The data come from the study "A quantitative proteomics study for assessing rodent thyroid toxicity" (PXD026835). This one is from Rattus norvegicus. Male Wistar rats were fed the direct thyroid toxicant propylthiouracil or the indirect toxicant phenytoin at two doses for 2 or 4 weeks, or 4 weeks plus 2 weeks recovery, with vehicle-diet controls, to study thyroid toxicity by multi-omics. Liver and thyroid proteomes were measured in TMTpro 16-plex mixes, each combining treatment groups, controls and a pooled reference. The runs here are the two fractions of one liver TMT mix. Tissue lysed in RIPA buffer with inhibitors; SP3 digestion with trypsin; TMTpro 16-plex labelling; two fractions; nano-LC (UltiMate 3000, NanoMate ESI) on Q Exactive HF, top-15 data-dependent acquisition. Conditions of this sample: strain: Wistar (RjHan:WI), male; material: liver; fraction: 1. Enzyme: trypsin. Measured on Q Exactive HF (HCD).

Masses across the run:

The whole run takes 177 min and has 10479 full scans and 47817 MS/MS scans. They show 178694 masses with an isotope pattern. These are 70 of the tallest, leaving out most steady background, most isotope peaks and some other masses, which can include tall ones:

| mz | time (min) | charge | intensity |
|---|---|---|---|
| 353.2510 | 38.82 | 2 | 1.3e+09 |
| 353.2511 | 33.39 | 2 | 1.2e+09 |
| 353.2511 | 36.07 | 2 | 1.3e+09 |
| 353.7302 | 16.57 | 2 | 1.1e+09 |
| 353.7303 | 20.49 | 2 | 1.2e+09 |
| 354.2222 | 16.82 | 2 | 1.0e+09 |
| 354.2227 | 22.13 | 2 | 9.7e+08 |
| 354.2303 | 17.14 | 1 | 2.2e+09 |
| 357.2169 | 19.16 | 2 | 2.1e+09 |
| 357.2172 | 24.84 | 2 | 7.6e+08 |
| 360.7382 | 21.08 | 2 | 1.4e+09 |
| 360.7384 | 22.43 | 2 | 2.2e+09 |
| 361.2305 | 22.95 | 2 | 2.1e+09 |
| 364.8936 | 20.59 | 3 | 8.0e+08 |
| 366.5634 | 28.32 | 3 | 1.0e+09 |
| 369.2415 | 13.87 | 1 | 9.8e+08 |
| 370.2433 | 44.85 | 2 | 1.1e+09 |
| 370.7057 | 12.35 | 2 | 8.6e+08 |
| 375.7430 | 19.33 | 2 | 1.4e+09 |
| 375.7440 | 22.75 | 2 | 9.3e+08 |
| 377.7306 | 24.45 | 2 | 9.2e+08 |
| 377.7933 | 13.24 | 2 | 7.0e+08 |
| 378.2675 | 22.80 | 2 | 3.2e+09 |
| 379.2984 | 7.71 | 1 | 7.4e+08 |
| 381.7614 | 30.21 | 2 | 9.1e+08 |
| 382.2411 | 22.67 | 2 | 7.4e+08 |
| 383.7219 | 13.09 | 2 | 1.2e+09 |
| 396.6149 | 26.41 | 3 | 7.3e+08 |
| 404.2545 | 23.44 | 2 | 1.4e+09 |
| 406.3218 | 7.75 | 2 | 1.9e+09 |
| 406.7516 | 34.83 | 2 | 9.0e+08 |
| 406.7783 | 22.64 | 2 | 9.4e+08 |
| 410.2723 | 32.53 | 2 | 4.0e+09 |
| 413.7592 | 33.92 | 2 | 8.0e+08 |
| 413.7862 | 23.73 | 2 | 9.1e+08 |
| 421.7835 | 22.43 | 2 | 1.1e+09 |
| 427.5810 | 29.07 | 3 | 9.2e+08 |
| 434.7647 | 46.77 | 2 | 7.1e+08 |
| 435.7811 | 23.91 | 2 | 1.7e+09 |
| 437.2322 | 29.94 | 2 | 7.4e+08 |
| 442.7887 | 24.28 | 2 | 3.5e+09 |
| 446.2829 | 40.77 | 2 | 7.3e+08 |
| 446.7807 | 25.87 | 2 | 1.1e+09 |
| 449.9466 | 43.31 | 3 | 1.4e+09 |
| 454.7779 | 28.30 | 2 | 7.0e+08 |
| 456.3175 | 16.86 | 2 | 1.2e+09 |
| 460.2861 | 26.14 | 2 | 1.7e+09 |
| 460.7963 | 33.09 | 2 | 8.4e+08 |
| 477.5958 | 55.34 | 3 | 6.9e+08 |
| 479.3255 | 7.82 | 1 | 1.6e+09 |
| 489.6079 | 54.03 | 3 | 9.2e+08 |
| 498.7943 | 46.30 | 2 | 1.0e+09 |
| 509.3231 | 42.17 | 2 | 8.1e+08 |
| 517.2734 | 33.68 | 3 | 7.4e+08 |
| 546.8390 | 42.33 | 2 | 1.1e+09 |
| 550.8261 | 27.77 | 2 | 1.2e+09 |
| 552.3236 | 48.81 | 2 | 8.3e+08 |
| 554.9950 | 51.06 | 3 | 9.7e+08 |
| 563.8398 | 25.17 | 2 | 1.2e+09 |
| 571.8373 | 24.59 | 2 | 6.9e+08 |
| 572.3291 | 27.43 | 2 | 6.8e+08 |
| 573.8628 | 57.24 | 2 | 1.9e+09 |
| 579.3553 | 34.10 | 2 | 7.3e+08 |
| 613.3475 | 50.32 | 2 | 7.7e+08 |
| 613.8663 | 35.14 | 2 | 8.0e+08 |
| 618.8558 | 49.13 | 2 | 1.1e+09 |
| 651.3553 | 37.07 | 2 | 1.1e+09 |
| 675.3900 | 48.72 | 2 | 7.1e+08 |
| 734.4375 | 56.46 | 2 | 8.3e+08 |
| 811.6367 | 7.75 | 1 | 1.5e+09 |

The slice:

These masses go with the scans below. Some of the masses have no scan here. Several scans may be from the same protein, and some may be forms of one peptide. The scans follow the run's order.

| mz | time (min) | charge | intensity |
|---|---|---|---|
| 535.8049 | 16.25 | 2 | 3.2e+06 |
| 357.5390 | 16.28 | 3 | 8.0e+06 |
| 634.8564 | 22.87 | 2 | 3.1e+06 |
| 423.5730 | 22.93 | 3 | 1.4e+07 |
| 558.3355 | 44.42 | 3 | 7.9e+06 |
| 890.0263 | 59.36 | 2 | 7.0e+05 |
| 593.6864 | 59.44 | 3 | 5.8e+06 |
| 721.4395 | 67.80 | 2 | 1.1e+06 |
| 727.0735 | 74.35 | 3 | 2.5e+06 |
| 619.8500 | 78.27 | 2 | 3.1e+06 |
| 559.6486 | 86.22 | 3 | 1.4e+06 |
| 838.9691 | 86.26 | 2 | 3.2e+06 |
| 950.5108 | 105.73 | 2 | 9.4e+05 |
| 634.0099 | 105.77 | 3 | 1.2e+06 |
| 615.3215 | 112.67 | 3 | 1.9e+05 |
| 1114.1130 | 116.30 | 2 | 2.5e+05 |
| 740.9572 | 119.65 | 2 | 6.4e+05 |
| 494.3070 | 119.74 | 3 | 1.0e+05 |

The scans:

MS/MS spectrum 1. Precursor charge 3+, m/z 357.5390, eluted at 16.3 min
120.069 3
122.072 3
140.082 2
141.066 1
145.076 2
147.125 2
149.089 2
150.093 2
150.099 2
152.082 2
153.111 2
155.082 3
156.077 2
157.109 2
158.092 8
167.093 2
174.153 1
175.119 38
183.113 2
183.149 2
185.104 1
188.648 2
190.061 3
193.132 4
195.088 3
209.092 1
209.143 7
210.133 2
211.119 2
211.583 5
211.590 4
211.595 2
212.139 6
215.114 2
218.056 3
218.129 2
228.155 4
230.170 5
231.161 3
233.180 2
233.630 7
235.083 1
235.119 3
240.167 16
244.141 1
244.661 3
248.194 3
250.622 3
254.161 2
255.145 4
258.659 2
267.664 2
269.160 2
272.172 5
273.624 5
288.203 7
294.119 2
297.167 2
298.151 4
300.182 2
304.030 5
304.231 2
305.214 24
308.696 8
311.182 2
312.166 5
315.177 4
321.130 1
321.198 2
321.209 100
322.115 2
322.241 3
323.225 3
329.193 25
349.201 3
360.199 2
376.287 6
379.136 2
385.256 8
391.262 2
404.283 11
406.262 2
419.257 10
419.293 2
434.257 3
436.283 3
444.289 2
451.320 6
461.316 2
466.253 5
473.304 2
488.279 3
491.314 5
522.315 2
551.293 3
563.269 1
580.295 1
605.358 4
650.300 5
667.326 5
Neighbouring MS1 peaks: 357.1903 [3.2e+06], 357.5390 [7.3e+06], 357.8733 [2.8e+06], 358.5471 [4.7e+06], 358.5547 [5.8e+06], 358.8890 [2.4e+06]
Annotation: 175.119 = y1 +R, 272.172 = y2 +P, 329.193 = y3 +G, 466.253 = y4 +H, 233.630 = y4++, 580.295 = y5 +N, 667.326 = y6 +S, 404.283 = b1 +(+304.21)-V, 491.314 = b2 +S, 605.358 = b3 +N, 157.109 = y1-H2O, 158.092 = y1-NH3, 254.161 = y2-H2O, 255.145 = y2-NH3, 311.182 = y3-H2O, 312.166 = y3-NH3, 563.269 = y5-NH3, 650.300 = y6-NH3, 473.304 = b2-H2O, 376.287 = a1, 305.214 = whole tag
Best match: (+304.21)-VSNHGPR - firm
Protein: Hydroxyproline dehydrogenase (Prodh2, Q2V057)

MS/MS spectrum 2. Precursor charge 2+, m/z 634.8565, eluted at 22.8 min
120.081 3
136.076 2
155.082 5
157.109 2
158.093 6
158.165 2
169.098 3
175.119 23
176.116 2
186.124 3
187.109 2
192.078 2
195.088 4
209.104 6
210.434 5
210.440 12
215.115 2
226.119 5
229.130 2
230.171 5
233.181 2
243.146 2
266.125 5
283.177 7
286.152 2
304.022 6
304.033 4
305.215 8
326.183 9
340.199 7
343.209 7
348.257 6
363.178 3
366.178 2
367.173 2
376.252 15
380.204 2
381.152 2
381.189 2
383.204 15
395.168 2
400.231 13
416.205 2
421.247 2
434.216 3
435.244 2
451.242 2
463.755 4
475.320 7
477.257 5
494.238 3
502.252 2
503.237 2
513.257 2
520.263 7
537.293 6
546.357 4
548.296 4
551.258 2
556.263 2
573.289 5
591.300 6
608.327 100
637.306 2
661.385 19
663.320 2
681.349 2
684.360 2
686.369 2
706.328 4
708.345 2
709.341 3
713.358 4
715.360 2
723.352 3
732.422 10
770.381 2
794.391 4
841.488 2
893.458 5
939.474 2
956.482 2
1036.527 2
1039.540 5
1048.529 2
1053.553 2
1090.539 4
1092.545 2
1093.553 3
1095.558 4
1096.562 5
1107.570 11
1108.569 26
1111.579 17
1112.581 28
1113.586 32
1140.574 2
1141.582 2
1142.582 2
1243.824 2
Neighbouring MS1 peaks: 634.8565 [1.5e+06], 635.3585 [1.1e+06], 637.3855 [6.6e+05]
Annotation: 175.119 = y1 +R, 343.209 = y3 +PA, 400.231 = y4 +G, 537.293 = y5 +H, 608.327 = y6 +A, 723.352 = y7 +D, 794.391 = y8 +A, 893.458 = y9 +V, 376.252 = b1 +(+304.21)-A, 475.320 = b2 +V, 546.357 = b3 +A, 661.385 = b4 +D, 732.422 = b5 +A, 435.244 = b6++ +H, 463.755 = b7++ +G, 157.109 = y1-H2O, 158.093 = y1-NH3, 229.130 = y2-NH3, 326.183 = y3-NH3, 383.204 = y4-NH3, 520.263 = y5-NH3, 591.300 = y6-NH3, 706.328 = y7-NH3, 348.257 = a1, 155.082 = internal GP, 169.098 = internal PA, 195.088 = internal HG, 209.104 = internal AH, 226.119 = internal GPA, 266.125 = internal AHG, 363.178 = internal AHGP, 381.152 = internal DAHG, 395.168 = internal ADAH, 305.215 = whole tag
Best match: (+304.21)-AVADAHGPAR - firm
Protein: Hydroxyproline dehydrogenase (Prodh2, Q2V057)

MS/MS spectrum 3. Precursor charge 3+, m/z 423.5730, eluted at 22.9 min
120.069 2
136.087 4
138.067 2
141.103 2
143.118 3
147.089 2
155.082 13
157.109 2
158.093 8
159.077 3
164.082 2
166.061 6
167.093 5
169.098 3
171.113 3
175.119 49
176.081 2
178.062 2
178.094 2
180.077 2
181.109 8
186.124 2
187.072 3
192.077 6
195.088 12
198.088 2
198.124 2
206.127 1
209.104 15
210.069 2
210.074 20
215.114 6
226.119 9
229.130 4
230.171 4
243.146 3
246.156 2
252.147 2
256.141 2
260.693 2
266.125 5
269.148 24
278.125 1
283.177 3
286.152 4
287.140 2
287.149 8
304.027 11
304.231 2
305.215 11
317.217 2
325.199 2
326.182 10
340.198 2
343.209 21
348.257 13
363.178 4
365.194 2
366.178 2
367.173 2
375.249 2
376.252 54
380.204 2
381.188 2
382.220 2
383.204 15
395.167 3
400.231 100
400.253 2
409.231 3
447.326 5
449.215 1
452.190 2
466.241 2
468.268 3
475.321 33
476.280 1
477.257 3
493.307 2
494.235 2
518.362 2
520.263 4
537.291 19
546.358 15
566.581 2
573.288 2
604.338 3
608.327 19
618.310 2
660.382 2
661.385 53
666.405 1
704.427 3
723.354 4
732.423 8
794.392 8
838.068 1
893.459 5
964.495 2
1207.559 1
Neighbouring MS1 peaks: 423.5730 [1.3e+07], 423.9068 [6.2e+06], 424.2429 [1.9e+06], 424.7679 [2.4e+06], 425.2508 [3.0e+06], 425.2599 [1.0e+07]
Same neutral mass as scan 2, in a different charge state and at about the same time. The peaks in common include that scan's y1, y3, y4, y5, y6, y7, y8 and y9.
Annotation: 175.119 = y1 +R, 246.156 = y2 +A, 343.209 = y3 +P, 400.231 = y4 +G, 537.291 = y5 +H, 269.148 = y5++, 608.327 = y6 +A, 723.354 = y7 +D, 794.392 = y8 +A, 893.459 = y9 +V, 376.252 = b1 +(+304.21)-A, 475.321 = b2 +V, 546.358 = b3 +A, 661.385 = b4 +D, 732.423 = b5 +A, 157.109 = y1-H2O, 158.093 = y1-NH3, 229.130 = y2-NH3, 325.199 = y3-H2O, 326.182 = y3-NH3, 382.220 = y4-H2O, 383.204 = y4-NH3, 520.263 = y5-NH3, 348.257 = a1, 447.326 = a2, 518.362 = a3, 704.427 = a5, 141.103 = internal PA-CO, 143.118 = internal VA-CO, 155.082 = internal GP, 159.077 = internal AD-CO, 167.093 = internal HG-CO, 169.098 = internal PA, 171.113 = internal VA, 181.109 = internal AH-CO, 187.072 = internal AD, 195.088 = internal HG, 209.104 = internal AH, 226.119 = internal GPA, 266.125 = internal AHG, 363.178 = internal AHGP, 395.167 = internal ADAH, 305.215 = whole tag
Best match: (+304.21)-AVADAHGPAR - firm
Protein: Hydroxyproline dehydrogenase (Prodh2, Q2V057)

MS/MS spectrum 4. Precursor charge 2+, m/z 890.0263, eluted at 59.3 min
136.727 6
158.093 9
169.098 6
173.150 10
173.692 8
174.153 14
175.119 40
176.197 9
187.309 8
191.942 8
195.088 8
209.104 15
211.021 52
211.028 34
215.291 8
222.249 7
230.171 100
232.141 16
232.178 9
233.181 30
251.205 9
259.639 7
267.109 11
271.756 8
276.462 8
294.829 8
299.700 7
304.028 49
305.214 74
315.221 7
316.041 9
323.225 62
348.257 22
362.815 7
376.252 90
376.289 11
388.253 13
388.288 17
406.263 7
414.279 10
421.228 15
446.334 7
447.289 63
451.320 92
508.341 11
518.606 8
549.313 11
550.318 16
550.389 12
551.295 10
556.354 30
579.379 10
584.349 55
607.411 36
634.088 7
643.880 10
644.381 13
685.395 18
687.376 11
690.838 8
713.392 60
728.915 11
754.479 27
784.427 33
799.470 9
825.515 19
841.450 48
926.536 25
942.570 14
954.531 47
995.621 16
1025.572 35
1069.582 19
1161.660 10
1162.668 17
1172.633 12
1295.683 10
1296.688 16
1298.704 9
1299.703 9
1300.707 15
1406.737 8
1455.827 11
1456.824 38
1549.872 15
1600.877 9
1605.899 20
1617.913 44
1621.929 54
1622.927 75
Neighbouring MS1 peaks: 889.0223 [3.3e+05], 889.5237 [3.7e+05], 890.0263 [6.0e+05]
Annotation: 451.320 = y1 +K(+304.21), 550.389 = y2 +V, 607.411 = y3 +G, 754.479 = y4 +F, 825.515 = y5 +A, 995.621 = y7 +GL, 376.252 = b1 +(+304.21)-A, 447.289 = b2 +A, 584.349 = b3 +H, 713.392 = b4 +E, 784.427 = b5 +A, 841.450 = b6 +G, 421.228 = b6++, 954.531 = b7 +L, 1025.572 = b8 +A, 1172.633 = b9 +F, 348.257 = a1, 556.354 = a3, 685.395 = a4, 926.536 = a7, 305.214 = whole tag
Best match: (+304.21)-AAHEAGLAFGVK(+304.21) - firm
Protein: Hydroxyproline dehydrogenase (Prodh2, Q2V057)

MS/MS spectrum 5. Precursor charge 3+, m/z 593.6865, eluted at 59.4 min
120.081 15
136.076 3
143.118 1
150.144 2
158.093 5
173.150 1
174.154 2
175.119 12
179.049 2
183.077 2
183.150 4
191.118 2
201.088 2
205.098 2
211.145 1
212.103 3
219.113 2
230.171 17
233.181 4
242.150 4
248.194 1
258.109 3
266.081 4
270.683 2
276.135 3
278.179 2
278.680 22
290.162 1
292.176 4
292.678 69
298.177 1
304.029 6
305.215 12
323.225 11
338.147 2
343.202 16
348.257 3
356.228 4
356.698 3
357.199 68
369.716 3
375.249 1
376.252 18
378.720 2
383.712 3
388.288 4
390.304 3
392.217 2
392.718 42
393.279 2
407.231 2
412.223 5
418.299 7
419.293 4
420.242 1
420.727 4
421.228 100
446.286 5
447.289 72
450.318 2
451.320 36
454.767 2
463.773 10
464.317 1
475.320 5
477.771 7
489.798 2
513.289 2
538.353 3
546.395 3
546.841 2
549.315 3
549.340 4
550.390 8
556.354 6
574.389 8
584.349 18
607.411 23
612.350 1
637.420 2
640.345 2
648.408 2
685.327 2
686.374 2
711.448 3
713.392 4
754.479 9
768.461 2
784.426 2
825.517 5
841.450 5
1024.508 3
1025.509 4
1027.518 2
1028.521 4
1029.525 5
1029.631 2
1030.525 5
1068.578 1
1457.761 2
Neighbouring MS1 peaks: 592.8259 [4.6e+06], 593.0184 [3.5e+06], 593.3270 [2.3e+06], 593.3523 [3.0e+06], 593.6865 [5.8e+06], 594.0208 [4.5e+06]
Same neutral mass as scan 4, in a different charge state and at about the same time. Recurring here: scan 4's b5, b6, b6++, y1, y2, y3, y4 and y5.
Annotation: 451.320 = y1 +K(+304.21), 550.390 = y2 +V, 607.411 = y3 +G, 754.479 = y4 +F, 825.517 = y5 +A, 376.252 = b1 +(+304.21)-A, 447.289 = b2 +A, 584.349 = b3 +H, 292.678 = b3++, 713.392 = b4 +E, 357.199 = b4++, 784.426 = b5 +A, 392.718 = b5++, 841.450 = b6 +G, 421.228 = b6++, 477.771 = b7++ +L, 513.289 = b8++ +A, 489.798 = y7-NH3++, 383.712 = b5-H2O++, 412.223 = b6-H2O++, 348.257 = a1, 419.293 = a2, 556.354 = a3, 183.077 = internal EA-H2O, 191.118 = internal AF-CO, 201.088 = internal EA, 205.098 = internal FG, 219.113 = internal AF, 242.150 = internal AGL, 258.109 = internal EAG, 276.135 = internal AFG, 338.147 = internal AHE, 120.081 = imm(F), 305.215 = whole tag
Best match: (+304.21)-AAHEAGLAFGVK(+304.21) - firm
Protein: Hydroxyproline dehydrogenase (Prodh2, Q2V057)

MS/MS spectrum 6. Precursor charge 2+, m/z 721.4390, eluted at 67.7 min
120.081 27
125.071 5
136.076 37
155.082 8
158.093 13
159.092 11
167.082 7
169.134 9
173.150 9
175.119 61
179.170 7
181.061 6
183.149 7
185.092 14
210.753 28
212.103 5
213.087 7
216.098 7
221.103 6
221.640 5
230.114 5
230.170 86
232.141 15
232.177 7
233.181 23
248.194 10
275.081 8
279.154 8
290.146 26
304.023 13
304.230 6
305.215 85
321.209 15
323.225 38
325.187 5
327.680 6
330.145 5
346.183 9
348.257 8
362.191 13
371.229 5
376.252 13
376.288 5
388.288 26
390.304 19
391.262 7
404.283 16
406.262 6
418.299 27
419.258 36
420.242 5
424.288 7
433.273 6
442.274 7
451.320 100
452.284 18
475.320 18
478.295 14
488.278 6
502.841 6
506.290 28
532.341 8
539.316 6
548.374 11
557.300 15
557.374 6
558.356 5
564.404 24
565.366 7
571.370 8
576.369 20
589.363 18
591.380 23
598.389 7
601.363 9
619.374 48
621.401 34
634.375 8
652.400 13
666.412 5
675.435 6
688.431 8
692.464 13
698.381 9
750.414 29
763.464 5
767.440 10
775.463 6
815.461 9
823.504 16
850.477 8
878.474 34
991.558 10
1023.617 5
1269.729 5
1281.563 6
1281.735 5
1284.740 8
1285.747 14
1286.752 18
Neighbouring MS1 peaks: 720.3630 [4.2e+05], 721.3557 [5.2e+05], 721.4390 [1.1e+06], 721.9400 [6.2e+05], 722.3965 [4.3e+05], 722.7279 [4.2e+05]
Annotation: 451.320 = y1 +K(+304.21), 564.404 = y2 +L, 692.464 = y3 +Q, 823.504 = y4 +M, 1023.617 = y6 +SL, 419.258 = b1 +(+304.21)-N, 506.290 = b2 +S, 619.374 = b3 +L, 750.414 = b4 +M, 878.474 = b5 +Q, 991.558 = b6 +L, 675.435 = y3-NH3, 488.278 = b2-H2O, 601.363 = b3-H2O, 391.262 = a1, 478.295 = a2, 591.380 = a3, 850.477 = a5, 305.215 = whole tag
Best match: (+304.21)-NSLMQLK(+304.21) - firm
Protein: Hydroxyproline dehydrogenase (Prodh2, Q2V057)

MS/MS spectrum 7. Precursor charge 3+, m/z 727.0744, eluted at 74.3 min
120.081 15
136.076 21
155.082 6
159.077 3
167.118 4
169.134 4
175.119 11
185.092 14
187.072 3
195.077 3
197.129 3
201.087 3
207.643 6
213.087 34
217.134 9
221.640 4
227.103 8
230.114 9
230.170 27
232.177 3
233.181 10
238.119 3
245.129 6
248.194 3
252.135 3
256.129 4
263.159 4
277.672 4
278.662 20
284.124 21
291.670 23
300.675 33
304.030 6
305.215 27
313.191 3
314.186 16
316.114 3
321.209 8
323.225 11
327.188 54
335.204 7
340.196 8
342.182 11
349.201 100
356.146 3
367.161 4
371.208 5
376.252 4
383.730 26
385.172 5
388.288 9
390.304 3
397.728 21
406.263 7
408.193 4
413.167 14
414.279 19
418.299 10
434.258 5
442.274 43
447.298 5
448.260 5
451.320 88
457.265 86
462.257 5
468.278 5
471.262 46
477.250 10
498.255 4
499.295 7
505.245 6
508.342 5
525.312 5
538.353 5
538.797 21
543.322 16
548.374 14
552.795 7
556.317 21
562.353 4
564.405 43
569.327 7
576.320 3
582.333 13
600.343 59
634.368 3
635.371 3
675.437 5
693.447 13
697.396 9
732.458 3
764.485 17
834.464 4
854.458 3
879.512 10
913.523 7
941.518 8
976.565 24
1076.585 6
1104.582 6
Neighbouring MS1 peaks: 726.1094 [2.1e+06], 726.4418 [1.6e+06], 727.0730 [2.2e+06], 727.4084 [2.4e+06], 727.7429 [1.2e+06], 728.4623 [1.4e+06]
Annotation: 451.320 = y1 +K(+304.21), 564.405 = y2 +L, 693.447 = y3 +E, 764.485 = y4 +A, 879.512 = y5 +D, 976.565 = y6 +P, 442.274 = b1 +(+304.21)-H, 221.640 = b1++, 543.322 = b2 +T, 600.343 = b3 +G, 300.675 = b3++, 697.396 = b4 +P, 349.201 = b4++, 397.728 = b5++ +P, 941.518 = b6 +F, 471.262 = b6++, 1104.582 = b7 +Y, 552.795 = b7++, 675.437 = y3-H2O, 525.312 = b2-H2O, 263.159 = b2-H2O++, 582.333 = b3-H2O, 291.670 = b3-H2O++, 340.196 = b4-H2O++, 462.257 = b6-H2O++, 414.279 = a1, 913.523 = a6, 1076.585 = a7, 155.082 = internal GP, 159.077 = internal TG, 169.134 = internal VP-CO, 185.092 = internal PD-CO, 187.072 = internal DA, 197.129 = internal VP, 201.087 = internal AE, 213.087 = internal PD, 217.134 = internal PF-CO, 238.119 = internal TGP-H2O, 245.129 = internal PF, 252.135 = internal GPP, 256.129 = internal TGP, 284.124 = internal PDA, 316.114 = internal DAE, 342.182 = internal PPF, 408.193 = internal PFY, 413.167 = internal PDAE, 505.245 = internal PPFY, 120.081 = imm(F), 136.076 = imm(Y), 305.215 = whole tag
Best match: (+304.21)-HTGPPFYVPDAELK(+304.21) - firm
Protein: Thiopurine S-methyltransferase (Tpmt, Q9Z0T0)

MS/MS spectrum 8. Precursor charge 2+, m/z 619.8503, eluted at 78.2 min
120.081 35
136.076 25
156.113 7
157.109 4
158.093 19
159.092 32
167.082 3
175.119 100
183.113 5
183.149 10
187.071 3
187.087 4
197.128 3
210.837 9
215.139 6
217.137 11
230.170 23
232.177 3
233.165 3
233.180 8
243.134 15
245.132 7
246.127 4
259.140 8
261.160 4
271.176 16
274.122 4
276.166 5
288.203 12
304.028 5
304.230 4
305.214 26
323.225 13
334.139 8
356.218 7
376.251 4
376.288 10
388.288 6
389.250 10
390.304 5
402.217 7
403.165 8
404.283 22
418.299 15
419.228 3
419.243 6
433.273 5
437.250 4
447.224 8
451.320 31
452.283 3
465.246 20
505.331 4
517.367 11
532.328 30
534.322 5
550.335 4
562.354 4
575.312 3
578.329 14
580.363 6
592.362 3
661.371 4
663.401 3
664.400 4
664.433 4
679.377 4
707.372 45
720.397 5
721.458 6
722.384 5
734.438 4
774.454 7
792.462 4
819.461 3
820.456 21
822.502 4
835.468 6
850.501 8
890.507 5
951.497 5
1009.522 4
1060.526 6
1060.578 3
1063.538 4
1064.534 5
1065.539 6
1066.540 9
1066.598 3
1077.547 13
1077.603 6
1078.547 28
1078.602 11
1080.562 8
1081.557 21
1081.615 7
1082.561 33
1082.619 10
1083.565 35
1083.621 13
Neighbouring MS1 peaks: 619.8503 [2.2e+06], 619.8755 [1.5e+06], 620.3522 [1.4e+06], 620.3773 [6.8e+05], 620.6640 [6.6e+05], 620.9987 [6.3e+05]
Annotation: 175.119 = y1 +R, 288.203 = y2 +L, 419.243 = y3 +M, 532.328 = y4 +L, 661.371 = y5 +E, 774.454 = y6 +L, 465.246 = b1 +(+304.21)-C(+57.02), 578.329 = b2 +L, 707.372 = b3 +E, 820.456 = b4 +L, 951.497 = b5 +M, 157.109 = y1-H2O, 158.093 = y1-NH3, 271.176 = y2-NH3, 402.217 = y3-NH3, 437.250 = a1, 550.335 = a2, 679.377 = a3, 792.462 = a4, 356.218 = internal LEL, 305.214 = whole tag
Best match: (+304.21)-C(+57.02)LELMLR - firm
Protein: Hydroxyproline dehydrogenase (Prodh2, Q2V057)

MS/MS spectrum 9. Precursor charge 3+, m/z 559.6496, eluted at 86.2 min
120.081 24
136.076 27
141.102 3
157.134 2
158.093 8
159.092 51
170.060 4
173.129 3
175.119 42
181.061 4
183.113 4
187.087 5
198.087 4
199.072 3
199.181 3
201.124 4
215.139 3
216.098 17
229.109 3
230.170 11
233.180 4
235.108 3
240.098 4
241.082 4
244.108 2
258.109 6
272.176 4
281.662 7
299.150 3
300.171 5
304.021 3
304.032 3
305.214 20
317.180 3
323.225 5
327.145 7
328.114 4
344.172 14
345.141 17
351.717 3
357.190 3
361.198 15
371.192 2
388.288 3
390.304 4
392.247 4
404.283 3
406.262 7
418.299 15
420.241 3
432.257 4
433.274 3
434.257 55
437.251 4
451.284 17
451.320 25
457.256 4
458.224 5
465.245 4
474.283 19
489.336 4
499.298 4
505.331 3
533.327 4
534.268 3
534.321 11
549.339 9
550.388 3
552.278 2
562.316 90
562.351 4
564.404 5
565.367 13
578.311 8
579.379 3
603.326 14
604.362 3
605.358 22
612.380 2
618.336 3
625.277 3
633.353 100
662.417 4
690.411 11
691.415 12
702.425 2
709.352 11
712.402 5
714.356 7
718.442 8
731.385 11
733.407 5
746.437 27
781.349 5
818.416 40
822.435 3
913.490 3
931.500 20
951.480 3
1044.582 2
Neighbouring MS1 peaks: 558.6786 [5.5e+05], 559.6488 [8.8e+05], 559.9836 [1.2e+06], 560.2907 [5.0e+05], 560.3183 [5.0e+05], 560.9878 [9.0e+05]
Annotation: 175.119 = y1 +R, 361.198 = y2 +W, 474.283 = y3 +L, 603.326 = y4 +E, 731.385 = y5 +Q, 818.416 = y6 +S, 931.500 = y7 +L, 1044.582 = y8 +L, 434.257 = b1 +(+304.21)-E, 562.316 = b2 +Q, 633.353 = b3 +A, 746.437 = b4 +L, 158.093 = y1-NH3, 344.172 = y2-NH3, 457.256 = y3-NH3, 714.356 = y5-NH3, 357.190 = y5-H2O++, 913.490 = y7-H2O, 406.262 = a1, 534.321 = a2, 605.358 = a3, 718.442 = a4, 173.129 = internal LS-CO, 183.113 = internal LS-H2O, 198.087 = internal SQ-H2O, 201.124 = internal LS, 216.098 = internal SQ, 240.098 = internal QE-H2O, 258.109 = internal QE, 272.176 = internal LW-CO, 300.171 = internal LW, 345.141 = internal SQE, 371.192 = internal QEL, 458.224 = internal LSQE, 159.092 = imm(W), 305.214 = whole tag
Best match: (+304.21)-EQALLSQELWR - firm
Protein: Hydroxyproline dehydrogenase (Prodh2, Q2V057)

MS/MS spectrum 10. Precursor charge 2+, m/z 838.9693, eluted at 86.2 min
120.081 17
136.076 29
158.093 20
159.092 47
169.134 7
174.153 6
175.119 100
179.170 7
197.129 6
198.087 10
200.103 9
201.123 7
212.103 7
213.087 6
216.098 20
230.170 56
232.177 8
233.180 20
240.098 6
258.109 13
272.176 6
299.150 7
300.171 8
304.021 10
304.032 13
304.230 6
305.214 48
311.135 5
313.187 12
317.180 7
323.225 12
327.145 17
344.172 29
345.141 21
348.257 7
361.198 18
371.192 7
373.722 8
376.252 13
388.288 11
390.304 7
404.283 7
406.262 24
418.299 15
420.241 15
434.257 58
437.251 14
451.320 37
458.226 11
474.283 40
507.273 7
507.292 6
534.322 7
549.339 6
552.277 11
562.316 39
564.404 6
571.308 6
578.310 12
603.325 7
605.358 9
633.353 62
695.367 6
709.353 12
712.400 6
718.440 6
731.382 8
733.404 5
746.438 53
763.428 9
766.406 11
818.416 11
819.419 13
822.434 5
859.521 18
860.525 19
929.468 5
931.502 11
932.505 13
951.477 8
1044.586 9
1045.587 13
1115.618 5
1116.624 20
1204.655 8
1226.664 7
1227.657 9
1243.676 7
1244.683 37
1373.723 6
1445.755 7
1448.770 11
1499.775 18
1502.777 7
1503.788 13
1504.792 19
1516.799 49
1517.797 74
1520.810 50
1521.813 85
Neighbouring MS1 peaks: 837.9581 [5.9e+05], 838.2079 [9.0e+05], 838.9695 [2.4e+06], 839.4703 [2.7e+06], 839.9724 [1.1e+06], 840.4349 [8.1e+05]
The same neutral mass as scan 9, in a different charge state and at about the same time. The peaks in common include scan 9's y1, y2, y3, y4, y5, y6, y7 and y8.
Annotation: 175.119 = y1 +R, 361.198 = y2 +W, 474.283 = y3 +L, 603.325 = y4 +E, 731.382 = y5 +Q, 818.416 = y6 +S, 931.502 = y7 +L, 1044.586 = y8 +L, 1115.618 = y9 +A, 1243.676 = y10 +Q, 434.257 = b1 +(+304.21)-E, 562.316 = b2 +Q, 633.353 = b3 +A, 746.438 = b4 +L, 859.521 = b5 +L, 158.093 = y1-NH3, 344.172 = y2-NH3, 1226.664 = y10-NH3, 406.262 = a1, 534.322 = a2, 605.358 = a3, 718.440 = a4, 313.187 = internal QAL, 345.141 = internal SQE, 371.192 = internal QEL, 458.226 = internal LSQE, 159.092 = imm(W), 305.214 = whole tag, 860.525 = b5 13C, 1227.657 = y10-NH3 13C
Best match: (+304.21)-EQALLSQELWR - firm
Protein: Hydroxyproline dehydrogenase (Prodh2, Q2V057)

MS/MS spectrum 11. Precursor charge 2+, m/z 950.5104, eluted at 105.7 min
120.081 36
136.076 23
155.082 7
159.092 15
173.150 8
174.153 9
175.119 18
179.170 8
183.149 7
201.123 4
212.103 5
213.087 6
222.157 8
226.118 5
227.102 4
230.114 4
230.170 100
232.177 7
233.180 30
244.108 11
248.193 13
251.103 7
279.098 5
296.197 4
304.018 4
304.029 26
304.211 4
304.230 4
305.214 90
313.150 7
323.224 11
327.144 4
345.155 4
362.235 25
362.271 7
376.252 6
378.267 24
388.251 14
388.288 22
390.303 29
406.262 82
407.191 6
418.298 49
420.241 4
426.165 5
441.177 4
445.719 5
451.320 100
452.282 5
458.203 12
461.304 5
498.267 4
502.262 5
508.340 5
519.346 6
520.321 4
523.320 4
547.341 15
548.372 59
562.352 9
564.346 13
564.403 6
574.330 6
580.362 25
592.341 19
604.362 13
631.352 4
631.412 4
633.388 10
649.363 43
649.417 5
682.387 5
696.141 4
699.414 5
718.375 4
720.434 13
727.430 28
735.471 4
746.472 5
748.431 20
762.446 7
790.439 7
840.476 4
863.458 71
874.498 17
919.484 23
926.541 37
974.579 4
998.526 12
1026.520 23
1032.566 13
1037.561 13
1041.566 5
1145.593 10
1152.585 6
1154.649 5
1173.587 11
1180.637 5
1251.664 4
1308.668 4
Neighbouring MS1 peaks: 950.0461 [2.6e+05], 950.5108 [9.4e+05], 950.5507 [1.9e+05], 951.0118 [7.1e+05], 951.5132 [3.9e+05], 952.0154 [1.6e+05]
Annotation: 451.320 = y1 +K(+304.21), 580.362 = y2 +E, 727.430 = y3 +F, 874.498 = y4 +F, 1037.561 = y5 +Y, 1152.585 = y6 +D, 1251.664 = y7 +V, 1308.668 = y8 +G, 406.262 = b1 +(+304.21)-T, 592.341 = b2 +W, 649.363 = b3 +G, 748.431 = b4 +V, 863.458 = b5 +D, 1026.520 = b6 +Y, 1173.587 = b7 +F, 562.352 = y2-H2O, 574.330 = b2-H2O, 631.352 = b3-H2O, 378.267 = a1, 564.346 = a2, 720.434 = a4, 998.526 = a6, 1145.593 = a7, 426.165 = internal DYF, 458.203 = internal WGVD, 120.081 = imm(F), 136.076 = imm(Y), 159.092 = imm(W), 305.214 = whole tag
Best match: (+304.21)-TWGVDYFFEK(+304.21) - firm
Protein: Thiopurine S-methyltransferase (Tpmt, Q9Z0T0)

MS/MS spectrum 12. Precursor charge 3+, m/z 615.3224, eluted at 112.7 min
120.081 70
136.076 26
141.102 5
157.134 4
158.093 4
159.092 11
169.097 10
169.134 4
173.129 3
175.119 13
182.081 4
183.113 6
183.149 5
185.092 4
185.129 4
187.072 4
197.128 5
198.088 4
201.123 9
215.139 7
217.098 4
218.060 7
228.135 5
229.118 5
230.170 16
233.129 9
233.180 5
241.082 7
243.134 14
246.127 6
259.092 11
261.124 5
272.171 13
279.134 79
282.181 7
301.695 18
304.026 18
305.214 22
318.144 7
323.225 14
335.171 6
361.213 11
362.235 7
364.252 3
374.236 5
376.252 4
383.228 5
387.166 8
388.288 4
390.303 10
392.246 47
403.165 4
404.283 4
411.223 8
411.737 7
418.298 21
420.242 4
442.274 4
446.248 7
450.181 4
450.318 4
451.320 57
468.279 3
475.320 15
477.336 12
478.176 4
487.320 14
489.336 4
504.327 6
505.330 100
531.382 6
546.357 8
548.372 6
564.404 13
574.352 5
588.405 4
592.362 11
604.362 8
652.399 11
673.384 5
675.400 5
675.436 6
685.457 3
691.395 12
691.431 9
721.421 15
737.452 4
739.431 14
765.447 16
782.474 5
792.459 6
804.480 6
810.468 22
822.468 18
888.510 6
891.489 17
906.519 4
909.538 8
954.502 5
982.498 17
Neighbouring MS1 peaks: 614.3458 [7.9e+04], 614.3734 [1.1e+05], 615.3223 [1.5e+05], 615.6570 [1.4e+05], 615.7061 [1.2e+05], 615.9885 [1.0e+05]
Annotation: 182.081 = y1 +Y, 279.134 = y2 +P, 392.246 = b1 +(+304.21)-S, 505.330 = b2 +I, 765.447 = b4 +PY, 822.468 = b5 +G, 982.498 = b6 +C(+57.02), 261.124 = y2-H2O, 487.320 = b2-H2O, 364.252 = a1, 477.336 = a2, 737.452 = a4, 954.502 = a6, 318.144 = internal PYG, 403.165 = internal C(+57.02)LE, 478.176 = internal PYGC(+57.02), 136.076 = imm(Y), 305.214 = whole tag
Best match: (+304.21)-SIPYGC(+57.02)LEEVIPY - firm
Protein: Hydroxyproline dehydrogenase (Prodh2, Q2V057)

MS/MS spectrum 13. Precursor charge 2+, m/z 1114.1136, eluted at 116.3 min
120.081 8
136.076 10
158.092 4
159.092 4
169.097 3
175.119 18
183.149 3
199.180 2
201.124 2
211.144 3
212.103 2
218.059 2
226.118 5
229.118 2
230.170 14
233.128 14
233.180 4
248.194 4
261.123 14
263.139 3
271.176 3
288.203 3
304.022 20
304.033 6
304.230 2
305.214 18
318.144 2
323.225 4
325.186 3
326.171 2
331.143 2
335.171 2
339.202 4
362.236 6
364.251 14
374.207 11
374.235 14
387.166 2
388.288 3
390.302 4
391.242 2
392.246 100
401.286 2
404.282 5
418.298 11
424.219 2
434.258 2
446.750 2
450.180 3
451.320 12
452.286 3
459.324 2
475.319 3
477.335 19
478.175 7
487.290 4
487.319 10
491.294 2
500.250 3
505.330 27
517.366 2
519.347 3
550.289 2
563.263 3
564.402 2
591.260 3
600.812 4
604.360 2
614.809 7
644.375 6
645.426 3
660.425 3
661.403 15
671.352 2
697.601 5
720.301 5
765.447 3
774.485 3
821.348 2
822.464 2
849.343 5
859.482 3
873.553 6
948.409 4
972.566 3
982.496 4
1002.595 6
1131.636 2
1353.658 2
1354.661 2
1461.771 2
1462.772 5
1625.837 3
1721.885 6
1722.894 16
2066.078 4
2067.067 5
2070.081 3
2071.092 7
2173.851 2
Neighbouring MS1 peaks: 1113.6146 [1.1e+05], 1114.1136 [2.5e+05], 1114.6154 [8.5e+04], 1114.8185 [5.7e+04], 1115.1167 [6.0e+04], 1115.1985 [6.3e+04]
Annotation: 175.119 = y1 +R, 288.203 = y2 +I, 401.286 = y3 +L, 661.403 = y5 +PY, 774.485 = y6 +I, 873.553 = y7 +V, 1002.595 = y8 +E, 1131.636 = y9 +E, 1461.771 = y12 +GC(+57.02)L, 1721.885 = y14 +PY, 392.246 = b1 +(+304.21)-S, 505.330 = b2 +I, 765.447 = b4 +PY, 822.464 = b5 +G, 982.496 = b6 +C(+57.02), 1353.658 = b9 +LEE, 158.092 = y1-NH3, 271.176 = y2-NH3, 644.375 = y5-NH3, 487.319 = b2-H2O, 364.251 = a1, 477.335 = a2, 183.149 = internal IP-CO, 201.124 = internal EV-CO, 211.144 = internal IP, 218.059 = internal GC(+57.02), 229.118 = internal EV, 233.128 = internal PY-CO, 261.123 = internal PY, 318.144 = internal PYG, 331.143 = internal GC(+57.02)L, 374.207 = internal IPY, 478.175 = internal PYGC(+57.02), 487.290 = internal IPYL, 591.260 = internal PYGC(+57.02)L, 720.301 = internal PYGC(+57.02)LE, 136.076 = imm(Y), 305.214 = whole tag, 1354.661 = b9 13C, 1462.772 = y12 13C, 1722.894 = y14 13C
Best match: (+304.21)-SIPYGC(+57.02)LEEVIPYLIR as its M+1 isotope - firm
Protein: Hydroxyproline dehydrogenase (Prodh2, Q2V057)

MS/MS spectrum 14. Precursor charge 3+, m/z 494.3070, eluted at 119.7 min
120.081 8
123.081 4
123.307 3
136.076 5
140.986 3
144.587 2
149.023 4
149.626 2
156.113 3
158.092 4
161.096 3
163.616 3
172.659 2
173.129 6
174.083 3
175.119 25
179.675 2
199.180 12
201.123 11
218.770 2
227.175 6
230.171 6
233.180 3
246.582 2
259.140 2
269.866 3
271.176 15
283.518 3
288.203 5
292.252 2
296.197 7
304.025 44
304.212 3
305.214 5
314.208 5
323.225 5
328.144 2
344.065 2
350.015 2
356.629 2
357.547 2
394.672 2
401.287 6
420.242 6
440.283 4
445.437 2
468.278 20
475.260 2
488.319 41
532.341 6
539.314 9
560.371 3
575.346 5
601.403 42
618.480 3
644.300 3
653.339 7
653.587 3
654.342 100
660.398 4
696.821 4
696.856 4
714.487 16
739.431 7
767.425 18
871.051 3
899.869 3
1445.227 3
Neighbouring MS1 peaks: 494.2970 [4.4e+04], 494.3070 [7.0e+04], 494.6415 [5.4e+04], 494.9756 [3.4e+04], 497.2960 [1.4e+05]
Annotation: 175.119 = y1 +R, 288.203 = y2 +L, 401.287 = y3 +L, 488.319 = y4 +S, 601.403 = y5 +L, 714.487 = y6 +I, 468.278 = b1 +(+304.21)-Y, 539.314 = b2 +A, 654.342 = b3 +D, 767.425 = b4 +I, 158.092 = y1-NH3, 271.176 = y2-NH3, 440.283 = a1, 739.431 = a4, 173.129 = internal LS-CO, 199.180 = internal II-CO, 201.123 = internal LS, 227.175 = internal II, 296.197 = internal ILS-H2O, 314.208 = internal ILS, 136.076 = imm(Y), 305.214 = whole tag
Best match: (+304.21)-YADIILSLLR - firm
Protein: Thiopurine S-methyltransferase (Tpmt, Q9Z0T0)

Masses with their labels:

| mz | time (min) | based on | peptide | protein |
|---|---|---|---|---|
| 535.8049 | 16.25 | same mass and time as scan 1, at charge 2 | (+304.21)-VSNHGPR | Prodh2 |
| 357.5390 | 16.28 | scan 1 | (+304.21)-VSNHGPR | Prodh2 |
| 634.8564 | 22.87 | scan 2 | (+304.21)-AVADAHGPAR | Prodh2 |
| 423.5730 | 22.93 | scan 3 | (+304.21)-AVADAHGPAR | Prodh2 |
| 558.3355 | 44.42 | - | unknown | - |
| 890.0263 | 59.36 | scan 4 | (+304.21)-AAHEAGLAFGVK(+304.21) | Prodh2 |
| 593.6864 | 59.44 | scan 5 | (+304.21)-AAHEAGLAFGVK(+304.21) | Prodh2 |
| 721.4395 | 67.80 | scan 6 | (+304.21)-NSLMQLK(+304.21) | Prodh2 |
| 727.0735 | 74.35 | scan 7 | (+304.21)-HTGPPFYVPDAELK(+304.21) | Tpmt |
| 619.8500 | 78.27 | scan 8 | (+304.21)-C(+57.02)LELMLR | Prodh2 |
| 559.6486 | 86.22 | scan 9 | (+304.21)-EQALLSQELWR | Prodh2 |
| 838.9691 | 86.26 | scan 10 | (+304.21)-EQALLSQELWR | Prodh2 |
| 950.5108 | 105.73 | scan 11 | (+304.21)-TWGVDYFFEK(+304.21) | Tpmt |
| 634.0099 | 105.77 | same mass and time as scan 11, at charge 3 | (+304.21)-TWGVDYFFEK(+304.21) | Tpmt |
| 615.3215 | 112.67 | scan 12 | (+304.21)-SIPYGC(+57.02)LEEVIPY | Prodh2 |
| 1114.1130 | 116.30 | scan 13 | (+304.21)-SIPYGC(+57.02)LEEVIPYLIR as its M+1 isotope | Prodh2 |
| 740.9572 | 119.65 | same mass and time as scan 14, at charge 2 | (+304.21)-YADIILSLLR | Tpmt |
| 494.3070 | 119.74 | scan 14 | (+304.21)-YADIILSLLR | Tpmt |

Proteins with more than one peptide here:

- Scans 1, 2, 3, 4, 5, 6, 8, 9, 10, 12 and 13: 8 peptides of Hydroxyproline dehydrogenase (Prodh2, Q2V057). These scans cover residues 144-160, 290-301, 338-344, 346-352, 409-424 and 439-449 of its 456 residues.
- Scans 7, 11 and 14: 3 peptides of Thiopurine S-methyltransferase (Tpmt, Q9Z0T0). These scans cover residues 161-170, 187-200 and 224-233 of its 240 residues.